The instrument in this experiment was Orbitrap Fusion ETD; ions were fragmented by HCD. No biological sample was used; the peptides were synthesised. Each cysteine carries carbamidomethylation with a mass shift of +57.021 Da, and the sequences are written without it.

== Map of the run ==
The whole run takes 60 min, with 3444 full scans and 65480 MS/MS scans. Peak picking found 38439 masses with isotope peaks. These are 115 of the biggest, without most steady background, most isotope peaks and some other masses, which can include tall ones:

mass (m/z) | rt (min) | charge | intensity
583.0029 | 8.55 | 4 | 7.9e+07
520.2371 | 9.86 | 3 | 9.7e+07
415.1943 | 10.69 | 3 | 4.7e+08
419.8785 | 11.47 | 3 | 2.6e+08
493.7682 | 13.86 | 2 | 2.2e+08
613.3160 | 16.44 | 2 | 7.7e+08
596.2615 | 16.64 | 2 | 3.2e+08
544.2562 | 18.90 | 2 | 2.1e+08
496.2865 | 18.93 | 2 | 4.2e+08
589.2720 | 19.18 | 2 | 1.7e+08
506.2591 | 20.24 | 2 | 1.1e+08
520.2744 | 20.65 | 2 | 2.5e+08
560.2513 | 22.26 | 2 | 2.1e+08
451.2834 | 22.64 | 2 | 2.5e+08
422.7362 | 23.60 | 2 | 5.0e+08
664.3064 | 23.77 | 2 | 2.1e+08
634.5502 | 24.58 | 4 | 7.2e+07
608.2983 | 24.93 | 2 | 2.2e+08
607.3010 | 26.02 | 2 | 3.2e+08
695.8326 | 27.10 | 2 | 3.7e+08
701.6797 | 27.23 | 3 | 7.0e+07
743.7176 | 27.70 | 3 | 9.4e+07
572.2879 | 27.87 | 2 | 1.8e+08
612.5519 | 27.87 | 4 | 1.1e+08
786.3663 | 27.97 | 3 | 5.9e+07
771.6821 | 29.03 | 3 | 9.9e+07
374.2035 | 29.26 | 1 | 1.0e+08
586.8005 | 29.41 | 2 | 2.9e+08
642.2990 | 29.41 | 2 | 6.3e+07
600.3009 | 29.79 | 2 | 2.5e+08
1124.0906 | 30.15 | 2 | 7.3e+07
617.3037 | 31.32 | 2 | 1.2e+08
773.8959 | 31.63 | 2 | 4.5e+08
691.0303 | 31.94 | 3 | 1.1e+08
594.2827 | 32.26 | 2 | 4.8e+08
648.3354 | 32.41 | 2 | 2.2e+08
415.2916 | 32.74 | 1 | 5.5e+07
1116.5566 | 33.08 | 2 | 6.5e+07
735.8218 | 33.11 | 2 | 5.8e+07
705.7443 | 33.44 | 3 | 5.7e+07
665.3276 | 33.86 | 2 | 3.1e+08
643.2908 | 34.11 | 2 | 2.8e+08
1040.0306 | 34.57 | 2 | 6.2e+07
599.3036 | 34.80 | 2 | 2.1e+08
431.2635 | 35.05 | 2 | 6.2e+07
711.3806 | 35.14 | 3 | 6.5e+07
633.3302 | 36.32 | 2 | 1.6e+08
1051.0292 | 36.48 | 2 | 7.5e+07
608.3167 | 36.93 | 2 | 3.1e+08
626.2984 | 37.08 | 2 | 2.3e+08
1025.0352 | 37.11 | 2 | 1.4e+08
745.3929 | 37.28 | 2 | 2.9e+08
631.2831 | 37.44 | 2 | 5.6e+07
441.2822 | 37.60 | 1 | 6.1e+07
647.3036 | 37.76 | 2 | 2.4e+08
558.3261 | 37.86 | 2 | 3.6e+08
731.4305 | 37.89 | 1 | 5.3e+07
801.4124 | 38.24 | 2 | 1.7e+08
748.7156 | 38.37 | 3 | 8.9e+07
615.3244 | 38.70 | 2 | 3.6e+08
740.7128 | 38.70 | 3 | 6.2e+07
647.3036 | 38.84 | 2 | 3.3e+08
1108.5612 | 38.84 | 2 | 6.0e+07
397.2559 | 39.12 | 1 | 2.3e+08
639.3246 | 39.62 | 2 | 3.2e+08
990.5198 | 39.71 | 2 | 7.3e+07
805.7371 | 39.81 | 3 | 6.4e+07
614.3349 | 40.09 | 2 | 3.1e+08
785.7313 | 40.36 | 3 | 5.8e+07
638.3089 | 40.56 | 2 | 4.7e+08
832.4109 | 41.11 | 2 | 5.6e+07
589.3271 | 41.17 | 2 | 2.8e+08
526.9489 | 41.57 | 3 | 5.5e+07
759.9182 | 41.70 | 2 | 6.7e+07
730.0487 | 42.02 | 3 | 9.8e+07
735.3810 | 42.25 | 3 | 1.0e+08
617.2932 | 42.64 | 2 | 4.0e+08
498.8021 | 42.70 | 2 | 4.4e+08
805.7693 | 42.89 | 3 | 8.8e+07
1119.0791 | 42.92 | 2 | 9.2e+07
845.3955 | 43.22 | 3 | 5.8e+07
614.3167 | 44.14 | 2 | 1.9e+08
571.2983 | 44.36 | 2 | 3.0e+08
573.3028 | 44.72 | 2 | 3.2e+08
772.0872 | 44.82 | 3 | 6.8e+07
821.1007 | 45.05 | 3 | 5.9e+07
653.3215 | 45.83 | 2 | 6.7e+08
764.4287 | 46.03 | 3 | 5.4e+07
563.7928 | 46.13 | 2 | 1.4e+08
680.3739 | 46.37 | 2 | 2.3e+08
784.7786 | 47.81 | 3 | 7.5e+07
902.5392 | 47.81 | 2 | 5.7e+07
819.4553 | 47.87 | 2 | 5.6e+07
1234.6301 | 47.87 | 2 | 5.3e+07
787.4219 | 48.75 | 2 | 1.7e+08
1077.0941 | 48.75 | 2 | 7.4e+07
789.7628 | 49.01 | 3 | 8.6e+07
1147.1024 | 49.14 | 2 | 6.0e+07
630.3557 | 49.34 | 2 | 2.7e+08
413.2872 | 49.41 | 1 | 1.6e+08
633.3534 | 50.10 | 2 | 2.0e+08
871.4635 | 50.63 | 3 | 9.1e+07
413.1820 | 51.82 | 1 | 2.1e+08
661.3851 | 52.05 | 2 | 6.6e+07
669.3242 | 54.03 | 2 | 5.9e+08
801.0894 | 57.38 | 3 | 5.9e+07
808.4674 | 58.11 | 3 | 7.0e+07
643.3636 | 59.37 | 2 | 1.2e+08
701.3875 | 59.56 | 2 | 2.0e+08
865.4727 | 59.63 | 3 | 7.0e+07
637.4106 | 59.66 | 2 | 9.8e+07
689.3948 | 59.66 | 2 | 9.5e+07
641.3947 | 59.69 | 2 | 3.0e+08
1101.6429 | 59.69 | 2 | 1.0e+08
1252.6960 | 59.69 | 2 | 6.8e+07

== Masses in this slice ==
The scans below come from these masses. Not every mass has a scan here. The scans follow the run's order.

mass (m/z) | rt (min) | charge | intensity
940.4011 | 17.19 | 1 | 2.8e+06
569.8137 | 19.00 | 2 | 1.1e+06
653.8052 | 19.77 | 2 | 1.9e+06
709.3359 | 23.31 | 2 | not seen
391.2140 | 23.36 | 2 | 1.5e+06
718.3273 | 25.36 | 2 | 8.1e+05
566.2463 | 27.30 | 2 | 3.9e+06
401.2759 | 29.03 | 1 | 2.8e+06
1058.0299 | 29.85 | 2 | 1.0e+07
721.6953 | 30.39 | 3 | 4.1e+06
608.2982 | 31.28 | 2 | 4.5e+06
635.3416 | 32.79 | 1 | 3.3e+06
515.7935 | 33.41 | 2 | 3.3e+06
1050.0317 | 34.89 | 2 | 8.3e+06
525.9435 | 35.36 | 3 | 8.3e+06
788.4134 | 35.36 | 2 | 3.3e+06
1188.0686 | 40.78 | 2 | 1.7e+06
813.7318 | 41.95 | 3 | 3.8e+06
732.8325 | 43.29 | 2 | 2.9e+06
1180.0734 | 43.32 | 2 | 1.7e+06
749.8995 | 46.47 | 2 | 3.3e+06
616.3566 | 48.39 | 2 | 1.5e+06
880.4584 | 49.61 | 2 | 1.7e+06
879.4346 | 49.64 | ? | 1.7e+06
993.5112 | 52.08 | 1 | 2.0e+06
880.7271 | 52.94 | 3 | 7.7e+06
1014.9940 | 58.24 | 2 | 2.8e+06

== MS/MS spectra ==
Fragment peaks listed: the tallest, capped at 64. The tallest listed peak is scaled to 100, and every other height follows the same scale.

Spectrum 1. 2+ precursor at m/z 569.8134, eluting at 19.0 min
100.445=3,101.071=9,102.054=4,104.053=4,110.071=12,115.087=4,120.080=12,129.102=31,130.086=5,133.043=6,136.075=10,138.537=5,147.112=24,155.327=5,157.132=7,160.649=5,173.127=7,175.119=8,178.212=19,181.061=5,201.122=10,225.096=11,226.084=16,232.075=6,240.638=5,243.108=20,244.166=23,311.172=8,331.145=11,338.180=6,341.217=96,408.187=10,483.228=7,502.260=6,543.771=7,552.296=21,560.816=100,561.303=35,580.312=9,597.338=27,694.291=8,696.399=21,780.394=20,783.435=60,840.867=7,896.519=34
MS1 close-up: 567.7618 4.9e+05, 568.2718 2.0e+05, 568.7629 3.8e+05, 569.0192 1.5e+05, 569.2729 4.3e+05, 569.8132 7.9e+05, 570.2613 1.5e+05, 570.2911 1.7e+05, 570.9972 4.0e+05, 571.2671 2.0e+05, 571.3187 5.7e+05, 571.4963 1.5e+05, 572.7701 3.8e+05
Leading candidate: QNLSVQQPPK (confidence 0.99)
Annotation: 341.217 (y3), 783.435 (y7), 561.303 (parent-NH3^2), 896.519 (y8), 129.102 (y1-H2O), 597.338 (y5), 147.112 (y1), 244.166 (y2), 696.399 (y6), 243.108 (b2), 780.394 (b7-H2O), 226.084 (b2-NH3), 225.096 (b2-H2O), 201.122 (LS internal), 101.071 (a1), 580.312 (y5-NH3), 173.127 (LS-CO internal), 338.180 (b3-H2O), 130.086 (y1-NH3)

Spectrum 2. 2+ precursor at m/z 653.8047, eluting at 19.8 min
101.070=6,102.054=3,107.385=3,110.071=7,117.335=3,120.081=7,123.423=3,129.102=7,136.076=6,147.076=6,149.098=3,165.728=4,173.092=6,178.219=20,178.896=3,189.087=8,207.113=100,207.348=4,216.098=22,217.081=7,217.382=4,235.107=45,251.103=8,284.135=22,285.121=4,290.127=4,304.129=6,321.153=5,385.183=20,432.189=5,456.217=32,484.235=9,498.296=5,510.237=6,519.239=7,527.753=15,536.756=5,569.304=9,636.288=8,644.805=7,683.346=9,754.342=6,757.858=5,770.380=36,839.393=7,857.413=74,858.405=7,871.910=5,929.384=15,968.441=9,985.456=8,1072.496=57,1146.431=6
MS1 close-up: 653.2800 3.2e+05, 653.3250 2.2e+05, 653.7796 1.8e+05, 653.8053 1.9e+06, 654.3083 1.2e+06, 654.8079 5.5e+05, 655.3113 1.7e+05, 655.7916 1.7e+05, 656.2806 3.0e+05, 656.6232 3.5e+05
Leading candidate: SFSQSSNLATHQ (confidence 0.99)
Annotation: 207.113 (a2), 857.413 (y8), 1072.496 (y10), 235.107 (b2), 770.380 (y7), 456.217 (y4), 216.098 (SQ internal), 284.135 (y2), 385.183 (y3), 527.753 (y10-H2O^2), 569.304 (y5), 683.346 (y6), 484.235 (y9-H2O^2), 968.441 (y9-NH3), 985.456 (y9), 120.081 (imm(F)), 644.805 (parent-H2O^2), 110.071 (imm(H)), 858.405 (y8 isotope), 839.393 (y8-H2O), 147.076 (y1), 101.070 (imm(Q)), 173.092 (AT internal), 304.129 (b3-H2O), 432.189 (b4-H2O), 536.756 (y10^2)

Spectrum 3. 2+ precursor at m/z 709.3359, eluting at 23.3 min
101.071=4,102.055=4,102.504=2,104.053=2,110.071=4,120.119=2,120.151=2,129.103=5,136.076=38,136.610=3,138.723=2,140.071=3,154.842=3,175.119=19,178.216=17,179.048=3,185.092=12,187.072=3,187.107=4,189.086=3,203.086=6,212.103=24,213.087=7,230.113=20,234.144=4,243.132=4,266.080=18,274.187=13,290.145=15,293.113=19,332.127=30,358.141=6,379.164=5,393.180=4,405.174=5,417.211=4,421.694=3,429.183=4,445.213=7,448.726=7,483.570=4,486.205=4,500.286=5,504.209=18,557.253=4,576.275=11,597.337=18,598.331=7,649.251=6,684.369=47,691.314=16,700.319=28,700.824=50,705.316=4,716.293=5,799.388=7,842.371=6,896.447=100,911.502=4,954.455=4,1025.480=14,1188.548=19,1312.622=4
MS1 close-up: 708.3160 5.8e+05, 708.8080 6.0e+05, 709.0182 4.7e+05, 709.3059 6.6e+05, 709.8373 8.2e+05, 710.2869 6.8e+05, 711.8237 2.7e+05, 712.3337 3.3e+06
Leading candidate: QTYEPDSPPEVR (confidence 0.99)
Annotation: 896.447 (y8), 700.824 (parent-NH3^2), 684.369 (y6), 136.076 (imm(Y)), 700.319 (parent-H2O^2), 212.103 (b2-H2O), 230.113 (b2), 175.119 (y1), 293.113 (YE internal), 1188.548 (y10), 597.337 (y5), 504.209 (b4-H2O), 1025.480 (y9), 274.187 (y2), 185.092 (SP internal), 799.388 (y7), 448.726 (y8^2), 213.087 (b2-NH3), 598.331 (y5 isotope), 500.286 (y4), 716.293 (b6-H2O), 393.180 (b3), 102.055 (imm(E)), 101.071 (a1)

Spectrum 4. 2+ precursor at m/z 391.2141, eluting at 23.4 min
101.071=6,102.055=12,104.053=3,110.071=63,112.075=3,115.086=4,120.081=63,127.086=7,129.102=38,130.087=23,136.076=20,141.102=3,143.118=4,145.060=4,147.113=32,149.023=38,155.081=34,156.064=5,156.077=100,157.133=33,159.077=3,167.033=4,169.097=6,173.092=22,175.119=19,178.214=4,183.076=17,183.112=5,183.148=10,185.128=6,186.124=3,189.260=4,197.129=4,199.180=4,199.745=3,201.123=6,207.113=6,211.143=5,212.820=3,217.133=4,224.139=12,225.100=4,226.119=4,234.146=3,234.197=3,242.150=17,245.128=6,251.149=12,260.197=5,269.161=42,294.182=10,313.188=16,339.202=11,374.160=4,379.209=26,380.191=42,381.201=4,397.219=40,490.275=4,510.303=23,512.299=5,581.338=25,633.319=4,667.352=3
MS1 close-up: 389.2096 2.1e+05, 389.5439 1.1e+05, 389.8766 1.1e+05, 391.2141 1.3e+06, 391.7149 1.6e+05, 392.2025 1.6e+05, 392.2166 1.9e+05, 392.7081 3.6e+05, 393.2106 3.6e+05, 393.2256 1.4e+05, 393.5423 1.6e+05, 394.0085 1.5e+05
Leading candidate: EAAIQLH (confidence 0.99)
Annotation: 156.077 (y1), 110.071 (imm(H)), 380.191 (y3-NH3), 269.161 (y2), 397.219 (y3), 157.133 (AI-CO internal), 379.209 (y3-H2O), 581.338 (y5), 510.303 (y4), 173.092 (a2), 242.150 (IQ internal), 183.076 (b2-H2O), 313.188 (AIQ internal), 102.055 (a1), 251.149 (y2-H2O), 185.128 (AI internal), 101.071 (imm(Q)), 381.201 (y3-NH3 isotope)

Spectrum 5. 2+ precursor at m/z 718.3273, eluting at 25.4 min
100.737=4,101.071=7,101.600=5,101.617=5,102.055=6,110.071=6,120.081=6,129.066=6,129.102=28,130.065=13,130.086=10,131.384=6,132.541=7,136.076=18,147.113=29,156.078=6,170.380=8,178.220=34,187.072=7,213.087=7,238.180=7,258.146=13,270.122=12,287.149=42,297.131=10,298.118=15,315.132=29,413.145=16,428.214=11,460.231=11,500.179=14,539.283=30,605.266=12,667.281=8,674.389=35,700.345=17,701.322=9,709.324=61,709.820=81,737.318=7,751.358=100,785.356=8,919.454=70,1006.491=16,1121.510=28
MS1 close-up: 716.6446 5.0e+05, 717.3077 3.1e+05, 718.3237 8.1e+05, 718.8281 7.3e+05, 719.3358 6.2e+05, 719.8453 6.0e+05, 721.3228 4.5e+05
Leading candidate: QWDSPAPDTYQK (confidence 0.99)
Annotation: 751.358 (y6), 709.820 (parent-NH3^2), 919.454 (y8), 709.324 (parent-H2O^2), 287.149 (a2), 539.283 (y4), 147.113 (y1), 129.102 (y1-H2O), 1121.510 (y10), 136.076 (imm(Y)), 413.145 (b3-NH3), 1006.491 (y9), 298.118 (b2-NH3), 500.179 (b4-NH3), 258.146 (y2-NH3), 605.266 (PDTYQ internal), 460.231 (y8^2), 130.086 (y1-NH3), 667.281 (b6-H2O), 101.071 (a1), 213.087 (PD internal)

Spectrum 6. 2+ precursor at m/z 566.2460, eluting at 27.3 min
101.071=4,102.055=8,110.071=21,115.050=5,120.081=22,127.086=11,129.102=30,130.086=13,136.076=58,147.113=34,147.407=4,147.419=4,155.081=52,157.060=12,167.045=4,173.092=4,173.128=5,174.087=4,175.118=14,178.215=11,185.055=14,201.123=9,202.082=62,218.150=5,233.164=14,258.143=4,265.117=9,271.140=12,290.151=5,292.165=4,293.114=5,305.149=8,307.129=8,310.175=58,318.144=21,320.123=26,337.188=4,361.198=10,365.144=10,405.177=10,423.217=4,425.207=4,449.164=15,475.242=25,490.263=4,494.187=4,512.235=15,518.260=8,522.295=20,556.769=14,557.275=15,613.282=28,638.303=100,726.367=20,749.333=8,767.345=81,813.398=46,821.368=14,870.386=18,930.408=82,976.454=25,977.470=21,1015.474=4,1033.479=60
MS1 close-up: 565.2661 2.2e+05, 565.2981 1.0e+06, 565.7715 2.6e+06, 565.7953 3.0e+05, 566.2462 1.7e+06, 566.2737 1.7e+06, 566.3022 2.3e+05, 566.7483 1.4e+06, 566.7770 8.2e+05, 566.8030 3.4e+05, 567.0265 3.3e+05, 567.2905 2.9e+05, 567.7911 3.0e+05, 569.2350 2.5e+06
Leading candidate: SNYEYNWR (confidence 0.99)
Annotation: 638.303 (y4), 930.408 (y6), 767.345 (y5), 202.082 (b2), 136.076 (imm(Y)), 475.242 (y3), 175.118 (y1), 185.055 (b2-NH3), 361.198 (y2), 365.144 (b3), 102.055 (imm(E)), 749.333 (y5-H2O), 174.087 (a2), 494.187 (b4)

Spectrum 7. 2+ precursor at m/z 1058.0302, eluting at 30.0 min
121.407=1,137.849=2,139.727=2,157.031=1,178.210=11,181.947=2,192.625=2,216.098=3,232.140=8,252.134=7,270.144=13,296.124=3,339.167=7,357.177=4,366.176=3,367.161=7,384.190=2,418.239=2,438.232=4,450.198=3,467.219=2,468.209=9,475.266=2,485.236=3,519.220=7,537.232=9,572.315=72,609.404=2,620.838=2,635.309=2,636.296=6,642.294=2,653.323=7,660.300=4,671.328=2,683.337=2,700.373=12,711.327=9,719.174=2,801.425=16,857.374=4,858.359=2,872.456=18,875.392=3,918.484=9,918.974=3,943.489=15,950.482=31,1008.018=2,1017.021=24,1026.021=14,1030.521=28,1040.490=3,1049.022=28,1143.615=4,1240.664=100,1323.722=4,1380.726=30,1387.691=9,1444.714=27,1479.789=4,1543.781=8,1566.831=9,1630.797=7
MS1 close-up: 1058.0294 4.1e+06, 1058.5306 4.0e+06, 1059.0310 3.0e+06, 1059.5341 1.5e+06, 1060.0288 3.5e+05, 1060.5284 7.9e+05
Leading candidate: QSPATSVGM[Oxidation]PLSAATQPGSVGR (confidence 0.99)
Annotation: 1240.664 (y13), 572.315 (y6), 950.482 (y20^2), 1380.726 (y15-CH4SO), 1049.022 (parent-H2O^2), 1030.521 (y11), 1444.714 (y15), 872.456 (y9), 801.425 (y8), 943.489 (y10), 1026.021 (parent-CH4SO^2), 270.144 (PAT internal), 700.373 (y7), 1566.831 (y17-CH4SO), 918.484 (y20-CH4SO^2), 711.327 (b8-NH3), 468.209 (b5-NH3), 1387.691 (y14), 232.140 (y2), 1630.797 (y17), 653.323 (b7-H2O), 252.134 (PAT-H2O internal), 367.161 (b4-NH3), 857.374 (b9-H2O), 357.177 (SPAT internal), 1479.789 (y16-CH4SO), 1143.615 (y12), 216.098 (b2), 875.392 (b9), 296.124 (b3-NH3), 366.176 (b4-H2O), 485.236 (b5), 918.974 (y20-CH4SO^2 isotope), 475.266 (y5), 858.359 (b9-NH3), 384.190 (b4), 683.337 (y7-NH3), 671.328 (b7), 620.838 (y13^2), 467.219 (b5-H2O), 418.239 (y4)

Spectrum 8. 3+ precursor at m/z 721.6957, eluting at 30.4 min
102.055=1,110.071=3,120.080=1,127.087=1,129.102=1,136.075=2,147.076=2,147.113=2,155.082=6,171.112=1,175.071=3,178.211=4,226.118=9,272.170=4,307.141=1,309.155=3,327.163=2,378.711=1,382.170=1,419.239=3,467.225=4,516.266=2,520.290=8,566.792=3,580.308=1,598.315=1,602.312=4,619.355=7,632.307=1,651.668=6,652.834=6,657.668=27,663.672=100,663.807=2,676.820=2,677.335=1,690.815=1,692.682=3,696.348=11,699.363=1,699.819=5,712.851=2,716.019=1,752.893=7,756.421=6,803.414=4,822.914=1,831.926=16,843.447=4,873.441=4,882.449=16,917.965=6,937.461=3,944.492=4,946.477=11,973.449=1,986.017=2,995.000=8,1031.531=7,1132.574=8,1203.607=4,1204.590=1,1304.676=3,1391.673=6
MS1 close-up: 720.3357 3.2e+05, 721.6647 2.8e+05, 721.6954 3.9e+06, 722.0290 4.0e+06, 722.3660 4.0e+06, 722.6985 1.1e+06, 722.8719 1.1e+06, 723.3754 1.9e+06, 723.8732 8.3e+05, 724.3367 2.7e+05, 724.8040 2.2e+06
Leading candidate: SSPGATGTLSTATSTSHVTFPR (confidence 0.99)
Annotation: 663.672 (y20^3), 831.926 (y16^2), 882.449 (y17^2), 696.348 (y13^2), 226.118 (PGA internal), 520.290 (y4), 995.000 (b21^2), 752.893 (y14^2), 619.355 (y5), 155.082 (PG internal), 917.965 (y18^2), 652.834 (y12^2), 756.421 (y6), 1391.673 (y13), 873.441 (y17-H2O^2), 803.414 (y15^2), 843.447 (y7), 272.170 (y2), 602.312 (y11^2), 944.492 (y8), 1203.607 (y11), 1304.676 (y12), 692.682 (y21^3), 175.071 (b2), 419.239 (y3), 566.792 (y10^2), 937.461 (b20-H2O^2), 110.071 (imm(H)), 147.076 (a2), 986.017 (y20-H2O^2), 516.266 (y9^2), 327.163 (PGAT internal), 127.087 (PG-CO internal), 716.019 (parent-NH3^3), 822.914 (y16-H2O^2), 382.170 (b5-H2O), 378.711 (y6^2), 120.080 (imm(F))

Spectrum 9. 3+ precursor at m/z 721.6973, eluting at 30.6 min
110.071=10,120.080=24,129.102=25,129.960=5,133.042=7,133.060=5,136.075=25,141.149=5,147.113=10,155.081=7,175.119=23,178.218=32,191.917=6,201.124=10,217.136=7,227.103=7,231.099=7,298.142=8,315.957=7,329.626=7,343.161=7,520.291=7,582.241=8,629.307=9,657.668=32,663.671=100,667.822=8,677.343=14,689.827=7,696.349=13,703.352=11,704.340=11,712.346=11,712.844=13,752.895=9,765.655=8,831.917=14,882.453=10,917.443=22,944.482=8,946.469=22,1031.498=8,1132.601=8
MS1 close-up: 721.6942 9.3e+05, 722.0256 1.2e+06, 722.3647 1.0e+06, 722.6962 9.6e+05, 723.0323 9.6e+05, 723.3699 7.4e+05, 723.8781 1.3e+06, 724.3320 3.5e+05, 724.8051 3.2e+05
The same precursor as scan 8 and at about the same time. The peaks in common include scan 8's y4, y8, y13^2, y14^2, y16^2, y17^2 and y20^3.
Leading candidate: SSPGATGTLSTATSTSHVTFPR (confidence 0.90)
Annotation: 663.671 (y20^3), 120.080 (imm(F)), 175.119 (y1), 946.469 (b20^2), 831.917 (y16^2), 696.349 (y13^2), 882.453 (y17^2), 110.071 (imm(H)), 752.895 (y14^2), 1132.601 (y10), 944.482 (y8), 1031.498 (b12), 520.291 (y4)

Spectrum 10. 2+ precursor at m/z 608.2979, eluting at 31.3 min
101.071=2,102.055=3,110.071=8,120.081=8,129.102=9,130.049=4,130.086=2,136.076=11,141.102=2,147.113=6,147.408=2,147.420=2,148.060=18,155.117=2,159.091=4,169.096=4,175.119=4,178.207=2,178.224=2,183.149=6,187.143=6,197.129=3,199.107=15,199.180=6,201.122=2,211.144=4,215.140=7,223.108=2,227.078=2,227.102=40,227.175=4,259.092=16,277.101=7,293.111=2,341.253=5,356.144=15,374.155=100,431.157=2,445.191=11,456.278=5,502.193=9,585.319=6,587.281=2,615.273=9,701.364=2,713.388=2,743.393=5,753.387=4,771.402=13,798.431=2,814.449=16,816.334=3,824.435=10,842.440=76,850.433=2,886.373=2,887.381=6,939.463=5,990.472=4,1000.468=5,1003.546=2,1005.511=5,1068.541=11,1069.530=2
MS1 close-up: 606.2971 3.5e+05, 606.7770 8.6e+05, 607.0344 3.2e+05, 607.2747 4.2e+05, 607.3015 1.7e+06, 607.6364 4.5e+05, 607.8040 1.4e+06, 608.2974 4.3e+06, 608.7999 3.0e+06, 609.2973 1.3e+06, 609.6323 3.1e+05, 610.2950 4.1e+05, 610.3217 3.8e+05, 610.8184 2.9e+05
Leading candidate: KVIDEWAPEE (confidence 0.99)
Annotation: 374.155 (y3), 842.440 (b7), 227.102 (PE internal), 148.060 (y1), 814.449 (a7), 259.092 (y2-H2O), 356.144 (y3-H2O), 199.107 (PE-CO internal), 771.402 (b6), 1068.541 (b9), 445.191 (y4), 824.435 (b7-H2O), 502.193 (DEWA internal), 277.101 (y2), 585.319 (b5), 456.278 (b4), 341.253 (b3), 130.049 (y1-H2O), 169.096 (AP internal), 753.387 (b6-H2O), 159.091 (imm(W)), 211.144 (b2-NH3), 102.055 (imm(E)), 1069.530 (b9 isotope), 431.157 (DEW internal), 141.102 (AP-CO internal)

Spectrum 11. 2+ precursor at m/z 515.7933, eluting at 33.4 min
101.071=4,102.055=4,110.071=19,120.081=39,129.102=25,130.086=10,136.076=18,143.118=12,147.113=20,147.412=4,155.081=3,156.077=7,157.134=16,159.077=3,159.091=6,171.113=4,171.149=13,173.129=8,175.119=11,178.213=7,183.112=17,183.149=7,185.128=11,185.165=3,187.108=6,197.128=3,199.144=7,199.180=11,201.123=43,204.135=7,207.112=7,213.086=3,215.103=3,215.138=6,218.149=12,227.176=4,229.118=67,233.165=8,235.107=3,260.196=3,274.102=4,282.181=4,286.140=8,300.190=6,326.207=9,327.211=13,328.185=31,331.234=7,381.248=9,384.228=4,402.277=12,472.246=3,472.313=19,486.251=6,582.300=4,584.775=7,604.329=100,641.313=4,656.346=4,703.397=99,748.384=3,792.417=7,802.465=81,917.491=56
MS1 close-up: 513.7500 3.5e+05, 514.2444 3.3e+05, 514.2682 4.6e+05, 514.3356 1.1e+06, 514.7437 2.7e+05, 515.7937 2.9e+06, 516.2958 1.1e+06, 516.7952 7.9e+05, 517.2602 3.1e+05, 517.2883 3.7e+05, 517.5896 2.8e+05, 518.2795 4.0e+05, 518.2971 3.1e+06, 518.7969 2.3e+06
Leading candidate: LDVVSDALAK (confidence 0.99)
Annotation: 604.329 (y6), 703.397 (y7), 802.465 (y8), 229.118 (b2), 917.491 (y9), 201.123 (a2), 328.185 (b3), 129.102 (y1-H2O), 147.113 (y1), 157.134 (AL-CO internal), 171.149 (VV-CO internal), 218.149 (y2), 185.128 (AL internal), 130.086 (y1-NH3), 199.144 (VV internal), 331.234 (y3), 300.190 (a3), 187.108 (VS internal), 274.102 (SDA internal), 215.103 (DV internal)

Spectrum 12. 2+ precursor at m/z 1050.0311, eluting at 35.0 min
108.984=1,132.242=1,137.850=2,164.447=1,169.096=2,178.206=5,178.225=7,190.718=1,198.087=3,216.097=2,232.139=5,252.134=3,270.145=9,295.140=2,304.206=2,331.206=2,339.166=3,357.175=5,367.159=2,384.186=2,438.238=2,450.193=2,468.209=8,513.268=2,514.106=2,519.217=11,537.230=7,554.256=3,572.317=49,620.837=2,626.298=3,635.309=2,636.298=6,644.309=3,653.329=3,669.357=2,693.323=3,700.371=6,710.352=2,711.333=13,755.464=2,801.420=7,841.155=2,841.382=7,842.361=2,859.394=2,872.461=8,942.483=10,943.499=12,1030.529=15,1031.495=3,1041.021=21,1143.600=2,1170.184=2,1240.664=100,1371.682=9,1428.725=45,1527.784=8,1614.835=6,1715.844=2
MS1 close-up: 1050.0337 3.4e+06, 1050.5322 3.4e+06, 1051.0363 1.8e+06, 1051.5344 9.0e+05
Relative to scan 7, this peptide measures about 16.00 Da lighter. The peaks in common include scan 7's y7, y8, y9, y10, y11, y12, y13 and y13^2. Shifted by that mass, divided by the ion's charge: that scan's b9 to 859.394, y14 to 1371.682, y15 to 1428.725, y20^2 to 942.483.
Leading candidate: QSPATSVGMPLSAATQPGSVGR (confidence 0.99)
Annotation: 1240.664 (y13), 572.317 (y6), 1428.725 (y15), 1041.021 (parent-H2O^2), 1030.529 (y11), 711.333 (b8-NH3), 943.499 (y10), 942.483 (y20^2), 270.145 (PAT internal), 1371.682 (y14), 468.209 (b5-NH3), 872.461 (y9), 801.420 (y8), 841.382 (b9-H2O), 1614.835 (y17), 700.371 (y7), 232.139 (y2), 357.175 (SPAT internal), 653.329 (b7-H2O), 252.134 (PAT-H2O internal), 554.256 (b6-H2O), 198.087 (b2-H2O), 367.159 (b4-NH3), 513.268 (PATSVG internal), 710.352 (b8-H2O), 620.837 (y13^2), 859.394 (b9), 331.206 (y3), 1143.600 (y12), 384.186 (b4), 295.140 (b3-H2O), 1715.844 (y18), 169.096 (PA internal), 842.361 (b9-NH3), 216.097 (b2)

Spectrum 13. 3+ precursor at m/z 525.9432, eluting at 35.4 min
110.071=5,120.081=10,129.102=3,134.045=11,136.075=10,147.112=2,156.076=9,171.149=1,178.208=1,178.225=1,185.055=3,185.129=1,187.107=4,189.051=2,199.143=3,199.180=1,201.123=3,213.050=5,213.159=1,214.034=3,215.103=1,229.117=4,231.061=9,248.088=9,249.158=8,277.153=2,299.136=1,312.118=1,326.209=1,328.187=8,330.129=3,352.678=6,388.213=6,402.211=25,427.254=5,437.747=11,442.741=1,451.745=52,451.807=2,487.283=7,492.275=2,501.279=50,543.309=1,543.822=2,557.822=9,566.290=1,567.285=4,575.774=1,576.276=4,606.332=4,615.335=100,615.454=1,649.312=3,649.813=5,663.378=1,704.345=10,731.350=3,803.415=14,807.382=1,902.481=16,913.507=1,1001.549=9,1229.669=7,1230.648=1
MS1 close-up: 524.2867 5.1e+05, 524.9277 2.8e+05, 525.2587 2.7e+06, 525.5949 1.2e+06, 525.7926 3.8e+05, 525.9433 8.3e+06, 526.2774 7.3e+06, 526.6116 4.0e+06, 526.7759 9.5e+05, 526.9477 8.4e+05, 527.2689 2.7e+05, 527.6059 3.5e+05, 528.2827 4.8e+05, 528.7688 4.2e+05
Leading candidate: SGTAHIHVVVLDVND (confidence 0.99)
Annotation: 615.335 (b12^2), 451.745 (b9^2), 501.279 (b10^2), 402.211 (b8^2), 902.481 (b9), 803.415 (b8), 134.045 (y1), 704.345 (b7), 248.088 (y2), 557.822 (b11^2), 231.061 (y2-NH3), 1001.549 (b10), 328.187 (VLD internal), 487.283 (HIHV internal), 1229.669 (b12), 388.213 (HIH internal), 352.678 (b7^2), 110.071 (imm(H)), 427.254 (VVLD internal), 606.332 (b12-H2O^2), 187.107 (DV-CO internal), 567.285 (b6), 229.117 (LD internal), 199.143 (VV internal), 201.123 (LD-CO internal), 330.129 (y3-NH3), 492.275 (b10-H2O^2), 171.149 (VV-CO internal), 442.741 (b9-H2O^2), 215.103 (DV internal), 213.159 (VL internal), 299.136 (b4-H2O)

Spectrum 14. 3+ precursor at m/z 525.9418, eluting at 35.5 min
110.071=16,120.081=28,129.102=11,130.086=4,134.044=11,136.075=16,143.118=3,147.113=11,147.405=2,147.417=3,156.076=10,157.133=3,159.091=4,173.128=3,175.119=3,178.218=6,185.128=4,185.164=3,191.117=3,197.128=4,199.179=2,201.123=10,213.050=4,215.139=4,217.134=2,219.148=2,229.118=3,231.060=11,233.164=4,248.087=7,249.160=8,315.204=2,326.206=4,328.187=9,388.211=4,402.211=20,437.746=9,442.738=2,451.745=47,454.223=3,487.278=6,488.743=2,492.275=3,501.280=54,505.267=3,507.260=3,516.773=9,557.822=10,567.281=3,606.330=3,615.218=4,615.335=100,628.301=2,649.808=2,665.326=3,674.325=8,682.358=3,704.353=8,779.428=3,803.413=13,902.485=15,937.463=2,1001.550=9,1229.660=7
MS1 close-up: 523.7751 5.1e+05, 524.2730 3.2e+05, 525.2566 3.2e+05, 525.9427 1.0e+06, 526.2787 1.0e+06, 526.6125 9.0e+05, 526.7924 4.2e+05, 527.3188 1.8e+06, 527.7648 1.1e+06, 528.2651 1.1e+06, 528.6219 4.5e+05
Same precursor as scan 13 and at about the same time. Shared peaks include scan 13's b9^2, b10, b10^2, b11^2, b12, b12^2, y1 and y2.
Leading candidate: SGTAHIHVVVLDVND (confidence 0.99)
Annotation: 615.335 (b12^2), 501.280 (b10^2), 451.745 (b9^2), 402.211 (b8^2), 110.071 (imm(H)), 902.485 (b9), 803.413 (b8), 231.060 (y2-NH3), 134.044 (y1), 201.123 (LD-CO internal), 557.822 (b11^2), 1001.550 (b10), 328.187 (VLD internal), 704.353 (b7), 1229.660 (b12), 248.087 (y2), 487.278 (HIHV internal), 388.211 (HIH internal), 229.118 (LD internal), 606.330 (b12-H2O^2), 505.267 (y9^2), 492.275 (b10-H2O^2), 567.281 (b6), 442.738 (b9-H2O^2)

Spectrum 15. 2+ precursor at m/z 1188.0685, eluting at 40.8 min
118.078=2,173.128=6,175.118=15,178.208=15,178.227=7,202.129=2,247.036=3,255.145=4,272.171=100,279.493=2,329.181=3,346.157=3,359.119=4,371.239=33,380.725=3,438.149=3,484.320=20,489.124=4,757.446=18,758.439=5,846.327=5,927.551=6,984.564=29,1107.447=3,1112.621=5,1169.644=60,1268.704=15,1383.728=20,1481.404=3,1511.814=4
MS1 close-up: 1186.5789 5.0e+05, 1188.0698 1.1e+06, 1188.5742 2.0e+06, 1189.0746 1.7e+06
Leading candidate: TVQDDM[Oxidation]GTQDVGQGGICILVPR (confidence 0.99)
Annotation: 272.171 (y2), 1169.644 (y11), 371.239 (y3), 984.564 (y9), 484.320 (y4), 1383.728 (y13), 757.446 (y6), 175.118 (y1), 1268.704 (y12), 927.551 (y8), 173.128 (a2), 1112.621 (y10), 846.327 (b8-H2O), 758.439 (y6 isotope), 359.119 (QDD internal), 255.145 (y2-NH3), 1511.814 (y14), 329.181 (b3)

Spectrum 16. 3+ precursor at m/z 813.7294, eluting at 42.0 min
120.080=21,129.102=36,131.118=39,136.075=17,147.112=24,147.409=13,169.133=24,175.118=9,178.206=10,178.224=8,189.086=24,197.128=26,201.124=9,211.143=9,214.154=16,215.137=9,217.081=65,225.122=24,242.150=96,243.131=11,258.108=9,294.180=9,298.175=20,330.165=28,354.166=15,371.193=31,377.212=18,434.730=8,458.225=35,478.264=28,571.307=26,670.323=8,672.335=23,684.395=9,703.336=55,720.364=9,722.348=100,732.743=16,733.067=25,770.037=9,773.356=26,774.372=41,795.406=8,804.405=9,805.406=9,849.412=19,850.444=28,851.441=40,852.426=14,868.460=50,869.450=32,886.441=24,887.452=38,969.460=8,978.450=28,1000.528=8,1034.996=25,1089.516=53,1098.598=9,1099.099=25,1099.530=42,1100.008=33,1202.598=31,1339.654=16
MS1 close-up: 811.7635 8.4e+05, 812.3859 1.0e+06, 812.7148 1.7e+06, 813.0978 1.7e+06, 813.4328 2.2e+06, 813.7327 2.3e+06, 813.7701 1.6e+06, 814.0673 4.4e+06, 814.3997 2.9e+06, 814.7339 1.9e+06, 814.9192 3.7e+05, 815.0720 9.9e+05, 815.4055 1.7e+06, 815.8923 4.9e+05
Leading candidate: LQELEELNMHLSDIAPNDTTR (confidence 0.99)
Annotation: 242.150 (b2), 703.336 (y6), 1089.516 (y10), 1099.530 (y19^2), 774.372 (y7), 887.452 (y8), 869.450 (y8-H2O), 371.193 (b3), 1202.598 (y11), 978.450 (y17^2), 1034.996 (y18^2), 225.122 (b2-NH3), 849.412 (y15^2), 377.212 (y3), 1339.654 (y12), 214.154 (a2), 354.166 (b3-NH3), 175.118 (y1), 670.323 (y12^2)

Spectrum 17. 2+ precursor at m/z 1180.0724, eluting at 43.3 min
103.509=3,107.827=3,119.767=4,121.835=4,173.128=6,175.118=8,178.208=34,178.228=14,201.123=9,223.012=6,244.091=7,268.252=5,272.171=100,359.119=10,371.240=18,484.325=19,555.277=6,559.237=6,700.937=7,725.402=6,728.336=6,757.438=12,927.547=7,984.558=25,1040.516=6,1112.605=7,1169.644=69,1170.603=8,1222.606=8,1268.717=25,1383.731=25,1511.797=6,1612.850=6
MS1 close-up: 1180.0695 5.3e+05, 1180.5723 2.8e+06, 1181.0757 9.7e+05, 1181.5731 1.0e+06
Against scan 15, this peptide measures about 15.99 Da lighter. The peaks in common include scan 15's y4, y6, y8, y9, y11, y12, y13 and y14.
Leading candidate: TVQDDMGTQDVGQGGICILVPR (confidence 0.99)
Annotation: 272.171 (y2), 1169.644 (y11), 1383.731 (y13), 984.558 (y9), 1268.717 (y12), 484.325 (y4), 371.240 (y3), 757.438 (y6), 359.119 (QDD internal), 201.123 (b2), 175.118 (y1), 927.547 (y8), 244.091 (QD internal), 559.237 (b5), 173.128 (a2), 1612.850 (y15), 1511.797 (y14)

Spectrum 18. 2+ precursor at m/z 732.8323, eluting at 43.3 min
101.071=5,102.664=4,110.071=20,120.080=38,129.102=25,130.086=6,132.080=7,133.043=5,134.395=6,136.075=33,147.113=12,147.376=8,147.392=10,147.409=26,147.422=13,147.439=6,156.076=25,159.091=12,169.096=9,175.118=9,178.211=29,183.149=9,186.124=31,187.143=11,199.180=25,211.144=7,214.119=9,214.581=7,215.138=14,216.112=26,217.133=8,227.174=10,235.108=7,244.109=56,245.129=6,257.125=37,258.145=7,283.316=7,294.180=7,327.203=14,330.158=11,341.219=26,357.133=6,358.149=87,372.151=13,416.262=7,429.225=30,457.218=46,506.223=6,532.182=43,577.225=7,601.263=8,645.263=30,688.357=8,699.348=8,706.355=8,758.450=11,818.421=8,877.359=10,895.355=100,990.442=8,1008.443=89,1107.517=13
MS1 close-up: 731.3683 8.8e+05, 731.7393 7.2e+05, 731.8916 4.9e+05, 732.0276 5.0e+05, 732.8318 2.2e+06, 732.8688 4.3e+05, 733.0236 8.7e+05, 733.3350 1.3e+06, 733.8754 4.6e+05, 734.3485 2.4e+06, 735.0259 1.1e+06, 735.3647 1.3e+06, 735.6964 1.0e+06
Leading candidate: GWNVIYSICDTH (confidence 0.99)
Annotation: 895.355 (y7), 1008.443 (y8), 358.149 (b3), 244.109 (b2), 457.218 (b4), 532.182 (y4), 257.125 (y2), 136.075 (imm(Y)), 186.124 (NV-CO internal), 429.225 (a4), 645.263 (y5), 216.112 (a2), 156.076 (y1), 110.071 (imm(H)), 327.203 (NVI internal), 1107.517 (y9), 372.151 (y3), 159.091 (imm(W)), 330.158 (a3), 877.359 (y7-H2O), 214.119 (NV internal), 990.442 (y8-H2O), 133.043 (imm(C(cam)))

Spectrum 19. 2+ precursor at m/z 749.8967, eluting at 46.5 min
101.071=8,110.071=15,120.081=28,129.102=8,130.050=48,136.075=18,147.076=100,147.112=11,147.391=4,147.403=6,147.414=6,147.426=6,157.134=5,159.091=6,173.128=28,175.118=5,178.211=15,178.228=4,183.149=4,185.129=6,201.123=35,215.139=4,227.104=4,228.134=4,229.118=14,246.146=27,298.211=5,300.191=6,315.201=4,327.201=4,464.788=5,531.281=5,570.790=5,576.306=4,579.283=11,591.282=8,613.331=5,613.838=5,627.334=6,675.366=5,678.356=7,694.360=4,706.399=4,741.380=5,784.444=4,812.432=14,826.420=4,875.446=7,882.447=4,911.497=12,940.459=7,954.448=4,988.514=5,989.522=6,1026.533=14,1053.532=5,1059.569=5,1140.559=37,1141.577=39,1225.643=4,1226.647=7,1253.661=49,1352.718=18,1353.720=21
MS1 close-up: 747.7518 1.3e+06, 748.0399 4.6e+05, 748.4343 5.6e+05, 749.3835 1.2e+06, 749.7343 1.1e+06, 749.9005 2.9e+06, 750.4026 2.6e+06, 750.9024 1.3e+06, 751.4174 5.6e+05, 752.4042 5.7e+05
Leading candidate: SLVEFVHVDNLVQ (confidence 0.99)
Annotation: 147.076 (y1), 1253.661 (b11), 130.050 (y1-NH3), 1141.577 (b10 isotope), 1140.559 (b10), 201.123 (b2), 120.081 (imm(F)), 173.128 (a2), 246.146 (y2), 1353.720 (b12 isotope), 1352.718 (b12), 110.071 (imm(H)), 229.118 (y2-NH3), 812.432 (b7), 1026.533 (b9), 911.497 (b8), 101.071 (imm(Q)), 627.334 (b11^2), 300.191 (b3), 570.790 (b10^2), 1053.532 (y9-NH3), 675.366 (b6), 741.380 (parent-NH3^2), 576.306 (b5), 327.201 (NLV internal), 706.399 (y12^2), 784.444 (a7), 228.134 (y2-H2O)

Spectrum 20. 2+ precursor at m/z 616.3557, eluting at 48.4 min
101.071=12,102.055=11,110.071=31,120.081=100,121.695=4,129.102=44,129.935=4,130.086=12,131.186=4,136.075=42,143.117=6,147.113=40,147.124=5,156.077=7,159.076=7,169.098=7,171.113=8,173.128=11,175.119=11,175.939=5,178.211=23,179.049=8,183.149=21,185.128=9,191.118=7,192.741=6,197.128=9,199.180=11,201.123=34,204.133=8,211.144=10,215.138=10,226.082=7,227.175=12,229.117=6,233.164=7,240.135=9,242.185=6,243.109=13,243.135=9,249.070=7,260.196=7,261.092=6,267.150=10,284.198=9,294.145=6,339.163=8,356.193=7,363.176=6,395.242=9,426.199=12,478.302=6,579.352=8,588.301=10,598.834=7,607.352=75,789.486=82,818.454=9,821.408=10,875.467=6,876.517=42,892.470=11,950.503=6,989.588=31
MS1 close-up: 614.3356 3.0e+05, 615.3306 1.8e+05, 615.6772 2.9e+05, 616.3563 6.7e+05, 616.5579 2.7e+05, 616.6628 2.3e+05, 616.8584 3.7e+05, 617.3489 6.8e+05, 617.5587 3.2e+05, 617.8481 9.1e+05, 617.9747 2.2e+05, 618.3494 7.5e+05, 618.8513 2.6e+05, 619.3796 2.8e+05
Leading candidate: QNLSPLTAFLK (confidence 0.99)
Annotation: 120.081 (imm(F)), 789.486 (y7), 607.352 (parent-H2O^2), 129.102 (y1-H2O), 876.517 (y8), 147.113 (y1), 201.123 (LS internal), 183.149 (PL-CO internal), 243.109 (b2), 101.071 (a1), 426.199 (b4-NH3), 130.086 (y1-NH3), 173.128 (LS-CO internal), 215.138 (LT internal), 211.144 (PL internal), 197.128 (LT-H2O internal), 395.242 (y7^2), 339.163 (b3-NH3), 579.352 (y5), 260.196 (y2), 226.082 (b2-NH3), 356.193 (b3), 478.302 (y4), 242.185 (y2-H2O)

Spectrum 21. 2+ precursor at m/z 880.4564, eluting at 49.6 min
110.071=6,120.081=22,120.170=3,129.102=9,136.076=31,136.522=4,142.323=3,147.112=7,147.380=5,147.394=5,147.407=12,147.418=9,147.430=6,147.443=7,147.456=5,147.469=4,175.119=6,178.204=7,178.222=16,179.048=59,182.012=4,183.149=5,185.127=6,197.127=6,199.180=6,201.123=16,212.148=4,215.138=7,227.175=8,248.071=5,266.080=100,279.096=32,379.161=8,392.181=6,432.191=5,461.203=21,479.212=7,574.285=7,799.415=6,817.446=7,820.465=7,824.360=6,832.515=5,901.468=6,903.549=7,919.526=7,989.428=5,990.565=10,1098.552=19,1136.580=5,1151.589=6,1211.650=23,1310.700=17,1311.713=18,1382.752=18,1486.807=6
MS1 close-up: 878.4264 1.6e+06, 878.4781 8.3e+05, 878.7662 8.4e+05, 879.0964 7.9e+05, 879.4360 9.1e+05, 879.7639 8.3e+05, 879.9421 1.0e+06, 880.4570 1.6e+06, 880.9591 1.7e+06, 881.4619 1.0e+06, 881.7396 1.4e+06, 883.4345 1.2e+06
Leading candidate: YDISIQQLHLVALSC (confidence 0.99)
Annotation: 266.080 (y2), 179.048 (y1), 279.096 (b2), 136.076 (imm(Y)), 1211.650 (b10), 461.203 (b4-H2O), 1098.552 (b9), 1311.713 (b11 isotope), 1310.700 (b11), 201.123 (IS internal), 379.161 (y3), 479.212 (b4), 574.285 (b5-H2O), 1151.589 (y10-NH3), 392.181 (b3), 110.071 (imm(H)), 799.415 (y7), 185.127 (AL internal), 248.071 (y2-H2O), 432.191 (y4-H2O)

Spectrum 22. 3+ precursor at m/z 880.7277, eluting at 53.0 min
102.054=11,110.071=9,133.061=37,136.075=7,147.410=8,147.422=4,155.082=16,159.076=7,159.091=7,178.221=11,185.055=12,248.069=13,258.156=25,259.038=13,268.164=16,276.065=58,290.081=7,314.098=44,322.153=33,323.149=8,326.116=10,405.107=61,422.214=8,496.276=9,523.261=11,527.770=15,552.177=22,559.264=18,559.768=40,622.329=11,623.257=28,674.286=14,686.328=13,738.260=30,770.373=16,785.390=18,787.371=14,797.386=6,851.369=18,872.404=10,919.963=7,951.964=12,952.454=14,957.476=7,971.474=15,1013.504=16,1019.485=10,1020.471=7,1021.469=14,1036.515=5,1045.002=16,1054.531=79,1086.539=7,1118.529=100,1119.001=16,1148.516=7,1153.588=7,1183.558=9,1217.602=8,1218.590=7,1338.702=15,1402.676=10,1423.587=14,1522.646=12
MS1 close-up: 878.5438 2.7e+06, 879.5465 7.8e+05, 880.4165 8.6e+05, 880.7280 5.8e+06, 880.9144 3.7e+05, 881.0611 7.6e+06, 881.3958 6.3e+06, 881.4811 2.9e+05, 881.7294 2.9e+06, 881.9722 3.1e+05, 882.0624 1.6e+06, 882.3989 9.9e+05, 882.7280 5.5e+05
Leading candidate: DCEFWYSLHGQVPGLLDWDM[Oxidation]R (confidence 0.99)
Annotation: 1118.529 (y9), 1054.531 (y9-CH4SO), 405.107 (b3), 276.065 (b2), 559.768 (y9^2), 322.153 (y2), 738.260 (b5), 623.257 (y4), 258.156 (y2-CH4SO), 552.177 (b4), 851.369 (y6), 559.264 (y4-CH4SO), 770.373 (y13^2), 1045.002 (y17^2), 155.082 (PG internal), 268.164 (PGL internal), 527.770 (y9-CH4SO^2), 787.371 (y6-CH4SO), 1423.587 (b11), 674.286 (y5-CH4SO), 1021.469 (y8), 248.069 (a2), 1522.646 (b12), 102.054 (imm(E)), 1402.676 (y12), 496.276 (PGLLD internal), 110.071 (imm(H)), 1217.602 (y10), 323.149 (HGQ internal), 422.214 (HGQV internal), 136.075 (imm(Y)), 1153.588 (y10-CH4SO), 159.091 (imm(W)), 290.081 (CE internal), 957.476 (y8-CH4SO), 1218.590 (y10 isotope)

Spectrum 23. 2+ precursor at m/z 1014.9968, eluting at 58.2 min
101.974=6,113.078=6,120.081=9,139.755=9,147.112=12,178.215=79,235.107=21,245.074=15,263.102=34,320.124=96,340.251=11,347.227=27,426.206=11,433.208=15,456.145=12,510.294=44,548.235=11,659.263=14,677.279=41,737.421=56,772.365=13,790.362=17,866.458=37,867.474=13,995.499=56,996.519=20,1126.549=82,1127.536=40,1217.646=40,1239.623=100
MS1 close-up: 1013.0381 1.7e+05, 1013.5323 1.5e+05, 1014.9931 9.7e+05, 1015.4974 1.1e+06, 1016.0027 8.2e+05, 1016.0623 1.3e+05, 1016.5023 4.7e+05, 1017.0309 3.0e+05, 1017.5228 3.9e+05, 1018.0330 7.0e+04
Leading candidate: DFGLDEILMEEGGIYSLK (confidence 0.99)
Annotation: 1239.623 (y11), 320.124 (b3), 1126.549 (y10), 737.421 (y7), 995.499 (y9), 510.294 (y4), 677.279 (b6), 1127.536 (y10 isotope), 866.458 (y8), 263.102 (b2), 347.227 (y3), 235.107 (a2), 996.519 (y9 isotope), 790.362 (b7), 433.208 (b4), 245.074 (DE internal), 659.263 (b6-H2O), 772.365 (b7-H2O), 867.474 (y8 isotope), 147.112 (y1), 548.235 (b5), 120.081 (imm(F))

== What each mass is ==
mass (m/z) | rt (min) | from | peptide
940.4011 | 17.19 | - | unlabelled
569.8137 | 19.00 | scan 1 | QNLSVQQPPK
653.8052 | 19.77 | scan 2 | SFSQSSNLATHQ
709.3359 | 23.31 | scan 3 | QTYEPDSPPEVR
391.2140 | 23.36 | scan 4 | EAAIQLH
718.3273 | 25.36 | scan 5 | QWDSPAPDTYQK
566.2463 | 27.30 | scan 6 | SNYEYNWR
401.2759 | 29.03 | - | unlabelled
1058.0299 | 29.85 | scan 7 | QSPATSVGM[Oxidation]PLSAATQPGSVGR
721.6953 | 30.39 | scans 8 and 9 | SSPGATGTLSTATSTSHVTFPR
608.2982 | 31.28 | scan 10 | KVIDEWAPEE
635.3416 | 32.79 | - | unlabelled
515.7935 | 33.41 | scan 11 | LDVVSDALAK
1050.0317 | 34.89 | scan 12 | QSPATSVGMPLSAATQPGSVGR
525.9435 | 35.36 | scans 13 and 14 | SGTAHIHVVVLDVND
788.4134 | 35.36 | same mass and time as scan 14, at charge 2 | SGTAHIHVVVLDVND
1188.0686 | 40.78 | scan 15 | TVQDDM[Oxidation]GTQDVGQGGICILVPR
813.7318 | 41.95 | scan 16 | LQELEELNMHLSDIAPNDTTR
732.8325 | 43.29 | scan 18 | GWNVIYSICDTH
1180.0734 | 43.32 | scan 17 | TVQDDMGTQDVGQGGICILVPR
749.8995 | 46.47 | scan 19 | SLVEFVHVDNLVQ
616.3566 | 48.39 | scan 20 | QNLSPLTAFLK
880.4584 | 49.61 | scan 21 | YDISIQQLHLVALSC
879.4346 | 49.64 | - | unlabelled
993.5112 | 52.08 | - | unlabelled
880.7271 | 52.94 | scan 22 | DCEFWYSLHGQVPGLLDWDM[Oxidation]R
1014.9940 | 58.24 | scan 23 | DFGLDEILMEEGGIYSLK